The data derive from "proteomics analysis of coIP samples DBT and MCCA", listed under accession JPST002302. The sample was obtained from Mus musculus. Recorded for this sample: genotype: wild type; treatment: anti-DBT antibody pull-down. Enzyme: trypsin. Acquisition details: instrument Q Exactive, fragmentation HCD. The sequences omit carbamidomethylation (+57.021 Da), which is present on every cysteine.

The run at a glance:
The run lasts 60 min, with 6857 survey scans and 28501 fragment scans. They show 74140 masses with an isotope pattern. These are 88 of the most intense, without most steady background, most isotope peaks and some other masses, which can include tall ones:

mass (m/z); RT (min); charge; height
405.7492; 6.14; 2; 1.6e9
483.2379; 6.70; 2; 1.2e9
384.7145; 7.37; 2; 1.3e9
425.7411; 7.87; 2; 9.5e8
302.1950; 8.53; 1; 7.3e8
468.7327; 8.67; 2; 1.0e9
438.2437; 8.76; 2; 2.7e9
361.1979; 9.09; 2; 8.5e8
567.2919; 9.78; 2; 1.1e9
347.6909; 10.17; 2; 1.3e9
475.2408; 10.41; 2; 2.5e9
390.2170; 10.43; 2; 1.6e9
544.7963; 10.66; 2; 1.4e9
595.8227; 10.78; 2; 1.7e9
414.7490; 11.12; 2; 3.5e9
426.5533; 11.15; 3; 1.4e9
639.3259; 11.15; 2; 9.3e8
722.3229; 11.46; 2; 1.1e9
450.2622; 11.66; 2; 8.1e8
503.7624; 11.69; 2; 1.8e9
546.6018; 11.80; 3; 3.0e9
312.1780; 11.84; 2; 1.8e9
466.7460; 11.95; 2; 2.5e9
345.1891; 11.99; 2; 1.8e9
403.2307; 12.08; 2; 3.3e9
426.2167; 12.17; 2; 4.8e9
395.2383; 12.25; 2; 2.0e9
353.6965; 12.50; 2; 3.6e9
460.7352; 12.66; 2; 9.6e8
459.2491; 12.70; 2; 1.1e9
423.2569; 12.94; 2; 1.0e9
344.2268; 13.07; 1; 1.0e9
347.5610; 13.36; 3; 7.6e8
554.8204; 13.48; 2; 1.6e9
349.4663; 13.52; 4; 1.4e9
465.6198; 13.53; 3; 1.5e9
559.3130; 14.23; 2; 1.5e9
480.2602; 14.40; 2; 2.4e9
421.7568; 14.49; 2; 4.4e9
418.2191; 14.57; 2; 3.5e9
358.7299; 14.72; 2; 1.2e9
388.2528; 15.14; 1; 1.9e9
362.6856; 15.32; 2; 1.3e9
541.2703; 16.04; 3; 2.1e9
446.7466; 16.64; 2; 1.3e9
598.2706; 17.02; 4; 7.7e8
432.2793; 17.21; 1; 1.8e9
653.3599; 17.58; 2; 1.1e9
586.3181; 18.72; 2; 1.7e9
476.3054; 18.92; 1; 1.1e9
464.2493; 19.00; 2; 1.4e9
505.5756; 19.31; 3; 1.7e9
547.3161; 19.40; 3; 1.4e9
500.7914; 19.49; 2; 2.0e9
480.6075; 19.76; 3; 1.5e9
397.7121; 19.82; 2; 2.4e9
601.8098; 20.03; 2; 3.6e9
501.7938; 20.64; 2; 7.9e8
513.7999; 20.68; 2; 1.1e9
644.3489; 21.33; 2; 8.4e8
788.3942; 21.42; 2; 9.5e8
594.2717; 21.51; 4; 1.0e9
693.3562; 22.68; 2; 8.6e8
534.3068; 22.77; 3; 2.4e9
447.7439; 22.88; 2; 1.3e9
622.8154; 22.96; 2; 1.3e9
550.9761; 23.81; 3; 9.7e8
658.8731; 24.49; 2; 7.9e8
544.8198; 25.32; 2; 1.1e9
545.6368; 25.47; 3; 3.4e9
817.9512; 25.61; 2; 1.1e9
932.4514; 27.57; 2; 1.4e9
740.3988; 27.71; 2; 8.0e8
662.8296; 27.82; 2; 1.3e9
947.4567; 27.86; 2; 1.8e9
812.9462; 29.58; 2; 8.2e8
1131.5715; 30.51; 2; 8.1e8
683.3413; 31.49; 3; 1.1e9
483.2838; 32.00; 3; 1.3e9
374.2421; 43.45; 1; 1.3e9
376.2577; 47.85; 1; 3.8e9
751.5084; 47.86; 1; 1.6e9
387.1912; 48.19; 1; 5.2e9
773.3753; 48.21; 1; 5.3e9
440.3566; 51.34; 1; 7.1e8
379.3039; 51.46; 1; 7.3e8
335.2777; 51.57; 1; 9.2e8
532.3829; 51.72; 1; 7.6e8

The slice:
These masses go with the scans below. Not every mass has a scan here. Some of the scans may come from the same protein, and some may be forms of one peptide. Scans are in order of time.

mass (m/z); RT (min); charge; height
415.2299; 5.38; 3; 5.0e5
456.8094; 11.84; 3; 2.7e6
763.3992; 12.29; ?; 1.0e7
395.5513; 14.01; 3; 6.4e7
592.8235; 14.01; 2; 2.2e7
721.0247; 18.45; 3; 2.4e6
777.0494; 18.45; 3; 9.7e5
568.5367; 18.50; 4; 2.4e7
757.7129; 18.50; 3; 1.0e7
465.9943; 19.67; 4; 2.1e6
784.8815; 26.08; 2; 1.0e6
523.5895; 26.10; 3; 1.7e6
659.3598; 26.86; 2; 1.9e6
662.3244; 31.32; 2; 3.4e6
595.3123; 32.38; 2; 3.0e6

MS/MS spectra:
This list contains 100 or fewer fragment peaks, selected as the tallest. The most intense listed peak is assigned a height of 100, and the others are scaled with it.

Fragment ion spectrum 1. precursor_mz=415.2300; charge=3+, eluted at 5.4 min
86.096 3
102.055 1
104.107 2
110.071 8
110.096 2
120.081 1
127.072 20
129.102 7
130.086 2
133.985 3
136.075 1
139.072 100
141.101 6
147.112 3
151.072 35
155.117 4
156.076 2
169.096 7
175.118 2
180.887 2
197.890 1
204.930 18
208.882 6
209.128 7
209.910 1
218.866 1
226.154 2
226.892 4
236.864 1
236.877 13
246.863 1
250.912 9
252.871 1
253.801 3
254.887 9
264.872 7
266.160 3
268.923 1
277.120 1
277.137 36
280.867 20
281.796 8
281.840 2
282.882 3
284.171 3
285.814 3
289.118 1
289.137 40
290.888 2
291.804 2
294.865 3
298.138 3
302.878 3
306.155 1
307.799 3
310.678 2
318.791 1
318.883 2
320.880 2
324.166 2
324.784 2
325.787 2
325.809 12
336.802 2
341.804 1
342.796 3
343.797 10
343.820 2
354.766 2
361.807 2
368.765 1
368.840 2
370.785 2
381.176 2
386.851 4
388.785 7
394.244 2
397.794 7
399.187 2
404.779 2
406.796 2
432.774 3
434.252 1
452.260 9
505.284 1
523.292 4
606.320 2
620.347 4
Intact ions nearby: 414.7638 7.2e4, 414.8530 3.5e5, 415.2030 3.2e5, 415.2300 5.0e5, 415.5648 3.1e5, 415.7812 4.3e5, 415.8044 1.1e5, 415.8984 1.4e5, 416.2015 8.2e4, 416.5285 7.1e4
Shortlist: {"[Delta:H(2)C(2)]-AKPAETPAPAHK": "outside chance, 30%"}
Protein: Dihydrolipoyllysine-residue succinyltransferase component of 2-oxoglutarate dehydrogenase complex, mitochondrial (Dlst, Q9D2G2), if the peptide is right
Peak identities: 102.055 = imm E | 110.071 = imm H | 129.102 = y1-H2O | 130.086 = y1-NH3 | 147.112 = y1 | 209.128 = b2-NH3 | 226.154 = b2 | 266.160 = y2-H2O | 284.171 = y2 | 310.678 = y6 2+ | 394.244 = b4 | 434.252 = y4-H2O | 452.260 = y4 | 606.320 = b6-H2O | 620.347 = y6

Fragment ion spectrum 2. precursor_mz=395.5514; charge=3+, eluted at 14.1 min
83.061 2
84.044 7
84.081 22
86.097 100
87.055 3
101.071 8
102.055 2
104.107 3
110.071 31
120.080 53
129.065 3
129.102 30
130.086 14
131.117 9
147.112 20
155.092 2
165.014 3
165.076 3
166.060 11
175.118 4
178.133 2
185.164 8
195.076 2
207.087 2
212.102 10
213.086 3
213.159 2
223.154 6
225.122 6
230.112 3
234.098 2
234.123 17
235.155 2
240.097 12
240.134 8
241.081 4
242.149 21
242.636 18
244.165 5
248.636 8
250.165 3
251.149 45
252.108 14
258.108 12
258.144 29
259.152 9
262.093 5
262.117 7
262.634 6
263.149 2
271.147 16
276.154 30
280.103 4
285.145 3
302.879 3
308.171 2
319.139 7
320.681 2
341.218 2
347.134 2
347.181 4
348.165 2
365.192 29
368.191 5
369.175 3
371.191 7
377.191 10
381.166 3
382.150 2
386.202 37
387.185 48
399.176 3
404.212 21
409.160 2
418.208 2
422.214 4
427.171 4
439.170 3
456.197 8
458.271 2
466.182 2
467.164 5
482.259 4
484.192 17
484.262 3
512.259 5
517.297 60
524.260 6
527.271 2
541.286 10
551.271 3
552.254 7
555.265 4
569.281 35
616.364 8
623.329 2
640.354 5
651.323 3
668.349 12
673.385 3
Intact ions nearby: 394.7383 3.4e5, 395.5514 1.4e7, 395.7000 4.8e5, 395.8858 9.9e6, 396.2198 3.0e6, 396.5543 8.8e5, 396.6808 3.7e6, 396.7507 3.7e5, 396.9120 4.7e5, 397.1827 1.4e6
Shortlist: {"IHNFGVIQEK": "secure, 99%"}
Protein: Very long-chain specific acyl-CoA dehydrogenase, mitochondrial (Acadvl, P50544)
Peak identities: 84.044 = imm E-H2O | 84.081 = imm K-NH3 | 86.097 = imm L/I | 87.055 = imm N | 101.071 = imm Q | 102.055 = imm E | 110.071 = imm H | 120.080 = imm F | 129.102 = y1-H2O | 130.086 = y1-NH3 | 147.112 = y1 | 185.164 = internal VI-CO | 213.159 = internal VI | 223.154 = a2 | 230.112 = internal QE-CO | 234.123 = internal NF-CO | 240.097 = internal QE-H2O | 242.149 = internal IQ | 251.149 = b2 | 252.108 = internal HN | 258.108 = internal QE | 258.144 = y2-H2O | 259.152 = y4 2+ | 262.117 = internal NF | 276.154 = y2 | 285.145 = b5 2+ | 319.139 = internal NFG | 341.218 = internal VIQ | 347.181 = b3-H2O | 348.165 = b3-NH3 | 365.192 = b3 | 371.191 = internal IQE | 386.202 = y3-H2O | 387.185 = y3-NH3 | 399.176 = internal HNF | 404.212 = y3 | 418.208 = internal NFGV | 456.197 = internal HNFG | 484.262 = a4 | 512.259 = b4 | 517.297 = y4 | 527.271 = y9-H2O 2+ | 541.286 = a5 | 551.271 = b5-H2O | 552.254 = b5-NH3 | 569.281 = b5 | 616.364 = y5 | 640.354 = a6 | 651.323 = b6-NH3 | 668.349 = b6 | 673.385 = y6

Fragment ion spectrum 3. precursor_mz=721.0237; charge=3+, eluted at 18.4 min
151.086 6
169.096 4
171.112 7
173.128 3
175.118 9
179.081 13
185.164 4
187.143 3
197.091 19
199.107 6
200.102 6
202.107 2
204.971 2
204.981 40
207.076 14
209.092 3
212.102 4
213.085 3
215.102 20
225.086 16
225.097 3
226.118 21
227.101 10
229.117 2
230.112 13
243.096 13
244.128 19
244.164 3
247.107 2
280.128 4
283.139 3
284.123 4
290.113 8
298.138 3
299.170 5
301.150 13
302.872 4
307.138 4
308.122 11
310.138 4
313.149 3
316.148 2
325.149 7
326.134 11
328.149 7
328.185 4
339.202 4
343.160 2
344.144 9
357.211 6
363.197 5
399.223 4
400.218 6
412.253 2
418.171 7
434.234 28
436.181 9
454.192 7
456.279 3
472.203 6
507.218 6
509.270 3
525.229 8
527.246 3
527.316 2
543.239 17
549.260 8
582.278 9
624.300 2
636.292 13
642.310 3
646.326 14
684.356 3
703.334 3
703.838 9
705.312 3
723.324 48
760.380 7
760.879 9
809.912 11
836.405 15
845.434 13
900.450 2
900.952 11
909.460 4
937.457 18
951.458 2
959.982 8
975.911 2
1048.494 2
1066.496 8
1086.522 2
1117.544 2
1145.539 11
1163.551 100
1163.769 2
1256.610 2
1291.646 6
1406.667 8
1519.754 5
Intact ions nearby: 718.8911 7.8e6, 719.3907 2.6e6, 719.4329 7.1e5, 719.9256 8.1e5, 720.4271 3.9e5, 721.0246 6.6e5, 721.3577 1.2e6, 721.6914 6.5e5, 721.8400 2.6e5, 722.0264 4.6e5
Shortlist: {"[Acetyl]-EATQAVLDKPETLSSDASTR": "favoured, 80%"}
Protein: Very long-chain specific acyl-CoA dehydrogenase, mitochondrial (Acadvl, P50544), if the peptide is right
Peak identities: 171.112 = internal AV | 175.118 = y1 | 199.107 = internal PE-CO | 200.102 = internal QA | 209.092 = internal PE-H2O | 212.102 = internal TQ-H2O | 215.102 = a2 | 225.086 = b2-H2O | 227.101 = internal PE | 229.117 = internal LD | 230.112 = internal TQ | 243.096 = b2 | 244.128 = internal DK | 283.139 = internal ATQ-H2O | 299.170 = internal QAV | 301.150 = internal ATQ | 310.138 = y6-NH3 2+ | 316.148 = a3 | 326.134 = b3-H2O | 328.149 = internal PET | 328.185 = internal VLD | 344.144 = b3 | 357.211 = internal LDK | 363.197 = y3 | 399.223 = internal AVLD | 400.218 = internal TQAV | 412.253 = internal QAVL | 434.234 = y4 | 454.192 = b4-H2O | 456.279 = internal VLDK | 472.203 = b4 | 525.229 = b5-H2O | 543.239 = b5 | 549.260 = y5 | 582.278 = y11 2+ | 624.300 = b6-H2O | 636.292 = y6 | 642.310 = b6 | 646.326 = y12 2+ | 703.838 = y13 2+ | 705.312 = y7-H2O | 723.324 = y7 | 760.380 = y14 2+ | 760.879 = y14 2+ iso1 | 809.912 = y15 2+ | 836.405 = y8 | 845.434 = y16 2+ | 900.450 = y17-H2O 2+ | 900.952 = y17-NH3 2+ | 909.460 = y17 2+ | 937.457 = y9 | 959.982 = y18 2+ | 1048.494 = y10-H2O | 1066.496 = y10 | 1145.539 = y11-H2O | 1163.551 = y11 | 1291.646 = y12 | 1406.667 = y13 | 1519.754 = y14

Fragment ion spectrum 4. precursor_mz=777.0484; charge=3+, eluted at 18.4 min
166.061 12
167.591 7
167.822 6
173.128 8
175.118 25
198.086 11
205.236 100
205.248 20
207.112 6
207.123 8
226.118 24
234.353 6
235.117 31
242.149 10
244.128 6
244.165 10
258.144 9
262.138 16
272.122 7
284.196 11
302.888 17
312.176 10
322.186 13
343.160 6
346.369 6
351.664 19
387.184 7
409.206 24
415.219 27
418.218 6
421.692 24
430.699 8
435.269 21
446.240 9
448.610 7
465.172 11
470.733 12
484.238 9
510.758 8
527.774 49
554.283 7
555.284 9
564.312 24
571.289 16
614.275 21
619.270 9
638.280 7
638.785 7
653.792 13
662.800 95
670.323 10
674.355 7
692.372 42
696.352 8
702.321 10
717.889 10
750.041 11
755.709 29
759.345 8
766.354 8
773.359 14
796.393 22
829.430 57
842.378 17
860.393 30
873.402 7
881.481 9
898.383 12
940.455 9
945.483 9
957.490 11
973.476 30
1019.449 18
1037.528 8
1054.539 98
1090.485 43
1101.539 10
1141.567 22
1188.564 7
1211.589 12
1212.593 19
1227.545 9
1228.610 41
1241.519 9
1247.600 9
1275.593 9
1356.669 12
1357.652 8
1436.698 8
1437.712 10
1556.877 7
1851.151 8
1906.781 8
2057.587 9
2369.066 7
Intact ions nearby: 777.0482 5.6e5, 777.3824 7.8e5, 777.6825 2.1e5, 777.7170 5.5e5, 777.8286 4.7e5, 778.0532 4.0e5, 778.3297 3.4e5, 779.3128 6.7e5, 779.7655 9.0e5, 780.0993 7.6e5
Shortlist: {"[Acetyl]-IRENM[Oxidation]ASLQSSPQHQELFR": "favoured, 80%"}
Protein: Very long-chain specific acyl-CoA dehydrogenase, mitochondrial (Acadvl, P50544), if the peptide is right
Peak identities: 175.118 = y1 | 226.118 = internal PQ | 242.149 = internal LQ | 272.122 = internal SSP | 322.186 = y2 | 351.664 = b5 2+ | 387.184 = b6 2+ | 415.219 = y6 2+ | 421.692 = b7-H2O 2+ | 430.699 = b7 2+ | 435.269 = y3 | 470.733 = y7-NH3 2+ | 527.774 = y8 2+ | 555.284 = b4 | 564.312 = y4 | 571.289 = y9 2+ | 670.323 = y11-NH3 2+ | 674.355 = y5-H2O | 692.372 = y5 | 702.321 = b5 | 773.359 = b6 | 796.393 = b7-CH4SO | 829.430 = y6 | 842.378 = b7-H2O | 860.393 = b7 | 940.455 = y7-NH3 | 945.483 = a8 | 957.490 = y7 | 973.476 = b8 | 1037.528 = b9-CH4SO | 1054.539 = y8 | 1101.539 = b9 | 1141.567 = y9 | 1188.564 = b10 | 1228.610 = y10 | 1247.600 = a11 | 1275.593 = b11 | 1356.669 = y11

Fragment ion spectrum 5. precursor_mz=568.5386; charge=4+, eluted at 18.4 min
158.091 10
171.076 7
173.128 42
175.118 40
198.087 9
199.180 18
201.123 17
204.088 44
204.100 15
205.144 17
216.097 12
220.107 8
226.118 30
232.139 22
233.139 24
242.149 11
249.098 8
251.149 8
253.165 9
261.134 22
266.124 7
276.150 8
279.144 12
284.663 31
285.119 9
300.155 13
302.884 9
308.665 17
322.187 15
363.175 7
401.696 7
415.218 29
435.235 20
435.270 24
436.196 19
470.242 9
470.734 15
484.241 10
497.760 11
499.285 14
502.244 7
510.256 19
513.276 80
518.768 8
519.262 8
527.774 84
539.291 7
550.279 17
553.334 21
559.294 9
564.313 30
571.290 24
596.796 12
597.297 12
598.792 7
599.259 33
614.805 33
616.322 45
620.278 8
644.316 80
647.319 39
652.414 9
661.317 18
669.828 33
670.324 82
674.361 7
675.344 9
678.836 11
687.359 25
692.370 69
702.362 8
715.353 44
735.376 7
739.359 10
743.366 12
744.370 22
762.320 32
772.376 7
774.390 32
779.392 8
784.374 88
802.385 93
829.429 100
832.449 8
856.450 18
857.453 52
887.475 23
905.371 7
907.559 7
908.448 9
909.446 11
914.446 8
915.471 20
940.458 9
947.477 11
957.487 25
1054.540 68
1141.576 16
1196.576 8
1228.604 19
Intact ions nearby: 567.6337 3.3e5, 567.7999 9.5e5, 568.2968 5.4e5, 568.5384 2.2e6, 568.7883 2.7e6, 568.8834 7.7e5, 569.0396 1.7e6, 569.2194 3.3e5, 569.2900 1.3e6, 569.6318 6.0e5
Shortlist: {"IRENMASLQSSPQHQELFR": "secure, 99%"}
Protein: Very long-chain specific acyl-CoA dehydrogenase, mitochondrial (Acadvl, P50544)
Peak identities: 158.091 = y1-NH3 | 173.128 = internal SL-CO | 175.118 = y1 | 198.087 = internal QS-H2O | 201.123 = internal SL | 216.097 = internal QS | 226.118 = internal PQ | 242.149 = internal LQ | 253.165 = b2-NH3 | 266.124 = internal QH | 322.187 = y2 | 363.175 = internal PQH | 401.696 = b7 2+ | 415.218 = y6 2+ | 435.270 = y3 | 470.242 = y7-H2O 2+ | 470.734 = y7-NH3 2+ | 513.276 = b4 | 518.768 = y8-H2O 2+ | 519.262 = y8-NH3 2+ | 527.774 = y8 2+ | 564.313 = y4 | 571.290 = y9 2+ | 614.805 = y10 2+ | 616.322 = a5 | 620.278 = internal PQHQE | 644.316 = b5 | 669.828 = y11-H2O 2+ | 670.324 = y11-NH3 2+ | 674.361 = y5-H2O | 675.344 = y5-NH3 | 678.836 = y11 2+ | 687.359 = a6 | 692.370 = y5 | 715.353 = b6 | 735.376 = y12 2+ | 774.390 = a7 | 784.374 = b7-H2O | 802.385 = b7 | 829.429 = y6 | 887.475 = a8 | 915.471 = b8 | 940.458 = y7-NH3 | 957.487 = y7 | 1054.540 = y8 | 1141.576 = y9 | 1228.604 = y10

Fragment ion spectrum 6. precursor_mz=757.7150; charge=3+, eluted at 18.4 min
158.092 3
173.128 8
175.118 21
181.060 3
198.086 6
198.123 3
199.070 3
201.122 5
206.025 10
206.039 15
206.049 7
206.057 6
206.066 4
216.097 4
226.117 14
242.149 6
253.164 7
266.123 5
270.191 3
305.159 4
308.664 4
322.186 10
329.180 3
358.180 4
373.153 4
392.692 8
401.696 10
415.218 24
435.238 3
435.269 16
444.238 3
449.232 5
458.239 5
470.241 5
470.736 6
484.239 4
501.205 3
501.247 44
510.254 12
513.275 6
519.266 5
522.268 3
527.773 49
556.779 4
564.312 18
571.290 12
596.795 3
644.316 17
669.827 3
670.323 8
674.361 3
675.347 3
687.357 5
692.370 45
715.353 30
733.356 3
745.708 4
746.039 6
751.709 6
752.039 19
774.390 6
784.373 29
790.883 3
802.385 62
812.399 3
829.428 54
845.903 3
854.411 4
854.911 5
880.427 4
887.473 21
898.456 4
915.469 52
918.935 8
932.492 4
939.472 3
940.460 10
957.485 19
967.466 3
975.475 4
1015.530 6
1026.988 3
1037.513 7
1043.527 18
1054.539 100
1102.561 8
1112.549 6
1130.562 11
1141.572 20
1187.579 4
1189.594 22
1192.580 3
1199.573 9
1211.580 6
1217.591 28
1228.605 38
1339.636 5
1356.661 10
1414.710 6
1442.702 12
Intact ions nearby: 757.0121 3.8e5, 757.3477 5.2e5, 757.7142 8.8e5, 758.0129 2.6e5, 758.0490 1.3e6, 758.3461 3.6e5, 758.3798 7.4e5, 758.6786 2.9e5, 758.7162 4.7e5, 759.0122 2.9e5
Same neutral mass as scan 5, in a different charge state and at about the same time. Shared peaks include that scan's y6, y6 2+, y7, y8, y8 2+, y9, y9 2+ and y10.
Shortlist: {"IRENMASLQSSPQHQELFR": "secure, 99%"}
Protein: Very long-chain specific acyl-CoA dehydrogenase, mitochondrial (Acadvl, P50544)
Peak identities: 158.092 = y1-NH3 | 173.128 = internal SL-CO | 175.118 = y1 | 198.086 = internal QS-H2O | 198.123 = internal PQ-CO | 201.122 = internal SL | 216.097 = internal QS | 226.117 = internal PQ | 242.149 = internal LQ | 253.164 = b2-NH3 | 266.123 = internal QH | 270.191 = b2 | 305.159 = y2-NH3 | 322.186 = y2 | 329.180 = internal SLQ | 358.180 = b6 2+ | 392.692 = b7-H2O 2+ | 401.696 = b7 2+ | 415.218 = y6 2+ | 435.269 = y3 | 449.232 = b8-H2O 2+ | 458.239 = b8 2+ | 470.241 = y7-H2O 2+ | 470.736 = y7-NH3 2+ | 513.275 = b4 | 522.268 = b9 2+ | 527.773 = y8 2+ | 556.779 = b10-H2O 2+ | 564.312 = y4 | 571.290 = y9 2+ | 644.316 = b5 | 669.827 = y11-H2O 2+ | 670.323 = y11-NH3 2+ | 674.361 = y5-H2O | 675.347 = y5-NH3 | 687.357 = a6 | 692.370 = y5 | 715.353 = b6 | 733.356 = internal PQHQEL | 751.709 = prec-H2O 3+ | 752.039 = prec-NH3 3+ | 774.390 = a7 | 784.373 = b7-H2O | 802.385 = b7 | 812.399 = y6-NH3 | 829.428 = y6 | 845.903 = b15-NH3 2+ | 854.411 = b15 2+ | 854.911 = b15 2+ iso1 | 887.473 = a8 | 915.469 = b8 | 918.935 = b16 2+ | 939.472 = y7-H2O | 940.460 = y7-NH3 | 957.485 = y7 | 975.475 = b17 2+ | 1015.530 = a9 | 1037.513 = y8-NH3 | 1043.527 = b9 | 1054.539 = y8 | 1102.561 = a10 | 1112.549 = b10-H2O | 1130.562 = b10 | 1141.572 = y9 | 1189.594 = a11 | 1199.573 = b11-H2O | 1211.580 = y10-NH3 | 1217.591 = b11 | 1228.605 = y10 | 1339.636 = y11-NH3 | 1356.661 = y11 | 1414.710 = a13 | 1442.702 = b13

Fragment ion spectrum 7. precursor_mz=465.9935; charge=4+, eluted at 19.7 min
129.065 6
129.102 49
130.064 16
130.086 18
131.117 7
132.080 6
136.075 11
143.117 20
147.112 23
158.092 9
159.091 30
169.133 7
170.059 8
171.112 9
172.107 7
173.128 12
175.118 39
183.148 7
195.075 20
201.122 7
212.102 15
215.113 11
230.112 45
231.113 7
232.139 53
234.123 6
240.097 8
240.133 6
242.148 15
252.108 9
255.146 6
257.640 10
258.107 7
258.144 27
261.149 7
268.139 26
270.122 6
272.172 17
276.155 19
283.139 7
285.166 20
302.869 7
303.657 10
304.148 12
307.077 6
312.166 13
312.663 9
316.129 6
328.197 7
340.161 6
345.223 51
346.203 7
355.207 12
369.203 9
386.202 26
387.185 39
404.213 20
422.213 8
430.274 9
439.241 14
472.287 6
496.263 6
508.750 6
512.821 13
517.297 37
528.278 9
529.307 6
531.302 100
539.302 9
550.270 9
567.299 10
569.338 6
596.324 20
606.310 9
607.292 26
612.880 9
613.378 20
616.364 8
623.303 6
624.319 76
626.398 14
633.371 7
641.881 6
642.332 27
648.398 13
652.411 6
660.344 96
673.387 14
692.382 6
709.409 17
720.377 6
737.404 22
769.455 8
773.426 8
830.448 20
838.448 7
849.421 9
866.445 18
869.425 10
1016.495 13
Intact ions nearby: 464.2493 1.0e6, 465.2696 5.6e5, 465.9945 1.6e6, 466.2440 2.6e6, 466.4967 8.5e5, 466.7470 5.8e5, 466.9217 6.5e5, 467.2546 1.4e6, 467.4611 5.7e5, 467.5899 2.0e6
Compared with scan 2, this peptide measures about 676.31 Da heavier. Recurring here: scan 2's y1, y2, y3, y4, y5 and y6. Shifted by that mass, divided by the ion's charge: that scan's b5 2+ to 623.303 (b11 2+ here).
Shortlist: {"TQFGDKIHNFGVIQEK": "probable, 90%"}
Protein: Very long-chain specific acyl-CoA dehydrogenase, mitochondrial (Acadvl, P50544)
Peak identities: 129.102 = y1-H2O | 130.086 = y1-NH3 | 147.112 = y1 | 212.102 = b2-H2O | 230.112 = b2 | 258.144 = y2-H2O | 276.155 = y2 | 386.202 = y3-H2O | 387.185 = y3-NH3 | 404.213 = y3 | 517.297 = y4 | 616.364 = y5 | 623.303 = b11 2+ | 673.387 = y6 | 720.377 = b13-H2O 2+ | 849.421 = b15-NH3 2+

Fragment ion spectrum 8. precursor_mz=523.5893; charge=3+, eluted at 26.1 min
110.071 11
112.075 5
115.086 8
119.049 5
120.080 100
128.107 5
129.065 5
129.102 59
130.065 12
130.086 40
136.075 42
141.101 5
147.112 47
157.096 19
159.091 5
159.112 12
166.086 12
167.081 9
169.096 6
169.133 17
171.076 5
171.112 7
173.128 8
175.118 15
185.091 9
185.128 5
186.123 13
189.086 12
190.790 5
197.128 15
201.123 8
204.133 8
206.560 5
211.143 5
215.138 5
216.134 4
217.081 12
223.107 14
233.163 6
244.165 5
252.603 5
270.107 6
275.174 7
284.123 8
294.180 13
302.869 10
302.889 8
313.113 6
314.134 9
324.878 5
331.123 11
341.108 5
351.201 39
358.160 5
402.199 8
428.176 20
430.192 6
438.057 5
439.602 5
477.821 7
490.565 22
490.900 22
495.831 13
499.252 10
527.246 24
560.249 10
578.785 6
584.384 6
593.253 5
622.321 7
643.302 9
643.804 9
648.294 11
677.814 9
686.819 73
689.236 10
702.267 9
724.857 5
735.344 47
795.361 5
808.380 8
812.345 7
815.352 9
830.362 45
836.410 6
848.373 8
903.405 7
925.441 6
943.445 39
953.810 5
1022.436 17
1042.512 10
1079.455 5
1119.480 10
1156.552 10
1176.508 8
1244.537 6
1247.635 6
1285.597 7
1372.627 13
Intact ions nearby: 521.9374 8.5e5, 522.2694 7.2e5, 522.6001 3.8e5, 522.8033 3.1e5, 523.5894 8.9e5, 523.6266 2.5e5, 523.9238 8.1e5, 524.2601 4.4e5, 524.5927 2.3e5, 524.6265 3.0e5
Shortlist: {"VPSENVLGEVGDGFK plus a sodium ion in place of a proton (+21.982 Da), site not determined": "probable, 90%"}
Protein: Very long-chain specific acyl-CoA dehydrogenase, mitochondrial (Acadvl, P50544)
Peak identities: 120.080 = imm F | 129.102 = y1-H2O | 130.086 = y1-NH3 | 147.112 = y1 | 157.096 = internal VG | 167.081 = internal PS-H2O | 169.133 = a2 | 171.112 = internal LG | 185.091 = internal PS | 189.086 = internal SE-CO | 197.128 = b2 | 217.081 = internal SE | 294.180 = y2 | 313.113 = internal SEN-H2O | 314.134 = internal PSE | 331.123 = internal SEN | 351.201 = y3 | 428.176 = internal PSEN | 430.192 = internal SENV | 490.565 = y14 3+ | 490.900 = y14 3+ iso1 | 499.252 = a5 | 527.246 = b5 | 578.785 = y11 2+ | 622.321 = y6 | 643.302 = y12 2+ | 643.804 = y12 2+ iso1 | 677.814 = y13-H2O 2+ | 686.819 = y13 2+ | 735.344 = y14 2+ | 812.345 = y8-H2O | 830.362 = y8 | 925.441 = y9-H2O | 943.445 = y9 | 1042.512 = y10 | 1156.552 = y11 | 1285.597 = y12 | 1372.627 = y13

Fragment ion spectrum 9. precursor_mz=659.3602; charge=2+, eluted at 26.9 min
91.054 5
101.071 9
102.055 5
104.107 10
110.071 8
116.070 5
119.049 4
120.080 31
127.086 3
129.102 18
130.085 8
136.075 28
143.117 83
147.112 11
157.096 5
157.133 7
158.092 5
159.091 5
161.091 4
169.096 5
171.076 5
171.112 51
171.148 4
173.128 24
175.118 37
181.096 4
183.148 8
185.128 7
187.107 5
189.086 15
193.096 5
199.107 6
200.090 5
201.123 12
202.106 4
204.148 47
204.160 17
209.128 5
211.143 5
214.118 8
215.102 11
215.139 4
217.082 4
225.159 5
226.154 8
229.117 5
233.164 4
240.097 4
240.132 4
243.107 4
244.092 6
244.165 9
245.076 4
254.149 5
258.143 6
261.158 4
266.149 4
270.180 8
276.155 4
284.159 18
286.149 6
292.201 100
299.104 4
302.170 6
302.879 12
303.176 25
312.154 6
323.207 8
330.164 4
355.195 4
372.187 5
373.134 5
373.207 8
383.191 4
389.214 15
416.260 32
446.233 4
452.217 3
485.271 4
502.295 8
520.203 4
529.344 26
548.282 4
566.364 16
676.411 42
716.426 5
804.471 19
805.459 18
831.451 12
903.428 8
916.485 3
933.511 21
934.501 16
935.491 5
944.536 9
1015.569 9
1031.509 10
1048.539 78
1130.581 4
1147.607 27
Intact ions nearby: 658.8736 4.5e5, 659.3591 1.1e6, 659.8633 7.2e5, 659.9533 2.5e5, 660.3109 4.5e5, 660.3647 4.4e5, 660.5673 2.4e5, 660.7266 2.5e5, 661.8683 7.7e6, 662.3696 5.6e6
Shortlist: {"GIVNEQ[Deamidated]FLLQR": "uncertain, 50%", "GIVN[Deamidated]EQFLLQR": "uncertain, 45%"}
The site of the modification is ambiguous.
Protein: Very long-chain specific acyl-CoA dehydrogenase, mitochondrial (Acadvl, P50544)
Peak identities, taking the likeliest candidate: 101.071 = imm Q | 102.055 = imm E | 120.080 = imm F | 143.117 = a2 | 158.092 = y1-NH3 | 171.112 = b2 | 175.118 = y1 | 214.118 = internal VN | 233.164 = internal FL-CO | 244.092 = internal NE | 261.158 = internal FL | 270.180 = b3 | 286.149 = y2-NH3 | 303.176 = y2 | 373.134 = internal NEQ[Deamidated] | 416.260 = y3 | 520.203 = internal NEQ[Deamidated]F | 529.344 = y4 | 676.411 = y5 | 805.459 = y6 | 916.485 = y7-H2O | 934.501 = y7 | 1031.509 = y8-NH3 | 1048.539 = y8 | 1130.581 = y9-NH3 | 1147.607 = y9

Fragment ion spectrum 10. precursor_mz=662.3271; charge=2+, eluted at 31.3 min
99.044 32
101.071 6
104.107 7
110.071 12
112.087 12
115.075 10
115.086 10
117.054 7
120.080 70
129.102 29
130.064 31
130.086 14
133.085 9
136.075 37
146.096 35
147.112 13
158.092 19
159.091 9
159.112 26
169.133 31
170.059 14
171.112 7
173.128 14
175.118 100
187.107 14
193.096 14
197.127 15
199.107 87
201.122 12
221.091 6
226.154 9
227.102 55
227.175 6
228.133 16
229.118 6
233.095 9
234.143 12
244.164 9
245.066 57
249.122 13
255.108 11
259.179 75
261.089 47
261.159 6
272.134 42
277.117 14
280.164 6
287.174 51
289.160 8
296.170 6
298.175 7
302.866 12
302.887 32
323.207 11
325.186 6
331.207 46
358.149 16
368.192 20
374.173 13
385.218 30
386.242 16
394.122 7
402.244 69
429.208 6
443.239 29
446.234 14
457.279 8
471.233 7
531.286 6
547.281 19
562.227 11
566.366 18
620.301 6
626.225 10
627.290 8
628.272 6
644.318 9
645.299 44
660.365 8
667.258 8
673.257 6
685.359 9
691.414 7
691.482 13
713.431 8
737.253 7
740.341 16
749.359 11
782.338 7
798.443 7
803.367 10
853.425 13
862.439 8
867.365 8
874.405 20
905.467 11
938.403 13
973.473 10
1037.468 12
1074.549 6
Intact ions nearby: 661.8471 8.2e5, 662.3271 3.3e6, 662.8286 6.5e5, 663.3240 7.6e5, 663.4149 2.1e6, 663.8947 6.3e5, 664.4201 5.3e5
Shortlist: {"[Delta:H(2)C(2)]-LFVALQGCM[Oxidation]DK": "uncertain, 45%"}
Protein: Very long-chain specific acyl-CoA dehydrogenase, mitochondrial (Acadvl, P50544), if the peptide is right
Peak identities: 101.071 = imm Q | 120.080 = imm F | 129.102 = y1-H2O | 130.086 = y1-NH3 | 147.112 = y1 | 259.179 = a2 | 287.174 = b2 | 386.242 = b3 | 457.279 = b4 | 562.227 = y5-CH4SO | 626.225 = y5 | 737.253 = y6-NH3 | 803.367 = y7-CH4SO | 867.365 = y7 | 874.405 = y8-CH4SO | 938.403 = y8 | 973.473 = y9-CH4SO | 1037.468 = y9

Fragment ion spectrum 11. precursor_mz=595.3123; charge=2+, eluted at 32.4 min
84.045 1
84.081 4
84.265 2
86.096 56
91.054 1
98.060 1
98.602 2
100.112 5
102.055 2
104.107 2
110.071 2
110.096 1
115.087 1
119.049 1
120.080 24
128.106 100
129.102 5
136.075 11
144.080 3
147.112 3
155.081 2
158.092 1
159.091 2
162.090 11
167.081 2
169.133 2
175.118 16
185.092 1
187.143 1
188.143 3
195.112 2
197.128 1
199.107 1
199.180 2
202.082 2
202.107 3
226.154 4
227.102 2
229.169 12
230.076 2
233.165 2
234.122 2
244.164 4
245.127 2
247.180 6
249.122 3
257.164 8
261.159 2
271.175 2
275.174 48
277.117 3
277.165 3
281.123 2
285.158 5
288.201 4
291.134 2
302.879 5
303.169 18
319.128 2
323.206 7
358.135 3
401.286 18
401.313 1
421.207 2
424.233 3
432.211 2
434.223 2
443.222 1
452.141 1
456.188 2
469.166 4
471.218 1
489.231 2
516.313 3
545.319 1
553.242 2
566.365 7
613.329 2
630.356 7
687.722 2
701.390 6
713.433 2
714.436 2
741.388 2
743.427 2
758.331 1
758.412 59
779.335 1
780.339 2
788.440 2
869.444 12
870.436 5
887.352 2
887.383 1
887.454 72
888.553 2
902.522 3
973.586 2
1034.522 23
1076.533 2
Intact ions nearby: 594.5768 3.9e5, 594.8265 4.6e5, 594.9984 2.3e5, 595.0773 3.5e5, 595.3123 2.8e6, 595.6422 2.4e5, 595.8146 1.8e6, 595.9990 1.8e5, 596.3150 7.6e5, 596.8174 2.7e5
Shortlist: {"[Acetyl]-IFEGANDILR": "favoured, 80%"}
Protein: Very long-chain specific acyl-CoA dehydrogenase, mitochondrial (Acadvl, P50544), if the peptide is right
Peak identities: 84.045 = imm E-H2O | 86.096 = imm L/I | 102.055 = imm E | 120.080 = imm F | 128.106 = a1 | 158.092 = y1-NH3 | 175.118 = y1 | 202.082 = internal ND-CO | 230.076 = internal ND | 249.122 = internal FE-CO | 271.175 = y2-NH3 | 275.174 = a2 | 277.117 = internal FE | 285.158 = b2-H2O | 288.201 = y2 | 303.169 = b2 | 358.135 = internal GAND | 401.286 = y3 | 432.211 = b3 | 471.218 = b4-H2O | 489.231 = b4 | 516.313 = y4 | 613.329 = y5-NH3 | 630.356 = y5 | 701.390 = y6 | 741.388 = y7-NH3 | 758.412 = y7 | 869.444 = y8-H2O | 870.436 = y8-NH3 | 887.454 = y8 | 1034.522 = y9

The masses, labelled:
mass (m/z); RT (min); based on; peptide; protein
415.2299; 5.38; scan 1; [Delta:H(2)C(2)]-AKPAETPAPAHK (only a guess); Dlst, if the peptide is right
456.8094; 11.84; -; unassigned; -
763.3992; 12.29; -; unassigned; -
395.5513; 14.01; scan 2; IHNFGVIQEK; Acadvl
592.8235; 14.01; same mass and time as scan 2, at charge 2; IHNFGVIQEK; Acadvl
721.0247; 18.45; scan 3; [Acetyl]-EATQAVLDKPETLSSDASTR (uncertain); Acadvl, if the peptide is right
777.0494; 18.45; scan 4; [Acetyl]-IRENM[Oxidation]ASLQSSPQHQELFR (uncertain); Acadvl, if the peptide is right
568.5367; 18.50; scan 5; IRENMASLQSSPQHQELFR; Acadvl
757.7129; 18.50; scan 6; IRENMASLQSSPQHQELFR; Acadvl
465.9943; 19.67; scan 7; TQFGDKIHNFGVIQEK; Acadvl
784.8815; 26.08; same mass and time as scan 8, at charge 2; VPSENVLGEVGDGFK + a sodium ion in place of a proton (+21.982 Da) (site open); Acadvl
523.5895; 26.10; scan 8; VPSENVLGEVGDGFK with a sodium ion in place of a proton (+21.982 Da) (unlocalised); Acadvl
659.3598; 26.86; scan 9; GIVNEQ[Deamidated]FLLQR (site uncertain); Acadvl
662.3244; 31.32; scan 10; [Delta:H(2)C(2)]-LFVALQGCM[Oxidation]DK (only a guess); Acadvl, if the peptide is right
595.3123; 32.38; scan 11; [Acetyl]-IFEGANDILR (uncertain); Acadvl, if the peptide is right

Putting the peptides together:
- Scans 2, 5, 6, 7, 8 and 9: 5 peptides of Very long-chain specific acyl-CoA dehydrogenase, mitochondrial (Acadvl, P50544). These scans cover residues 318-332, 368-383, 558-568 and 615-633 of its 656 residues. Scans 3, 4, 10 and 11 may belong here too.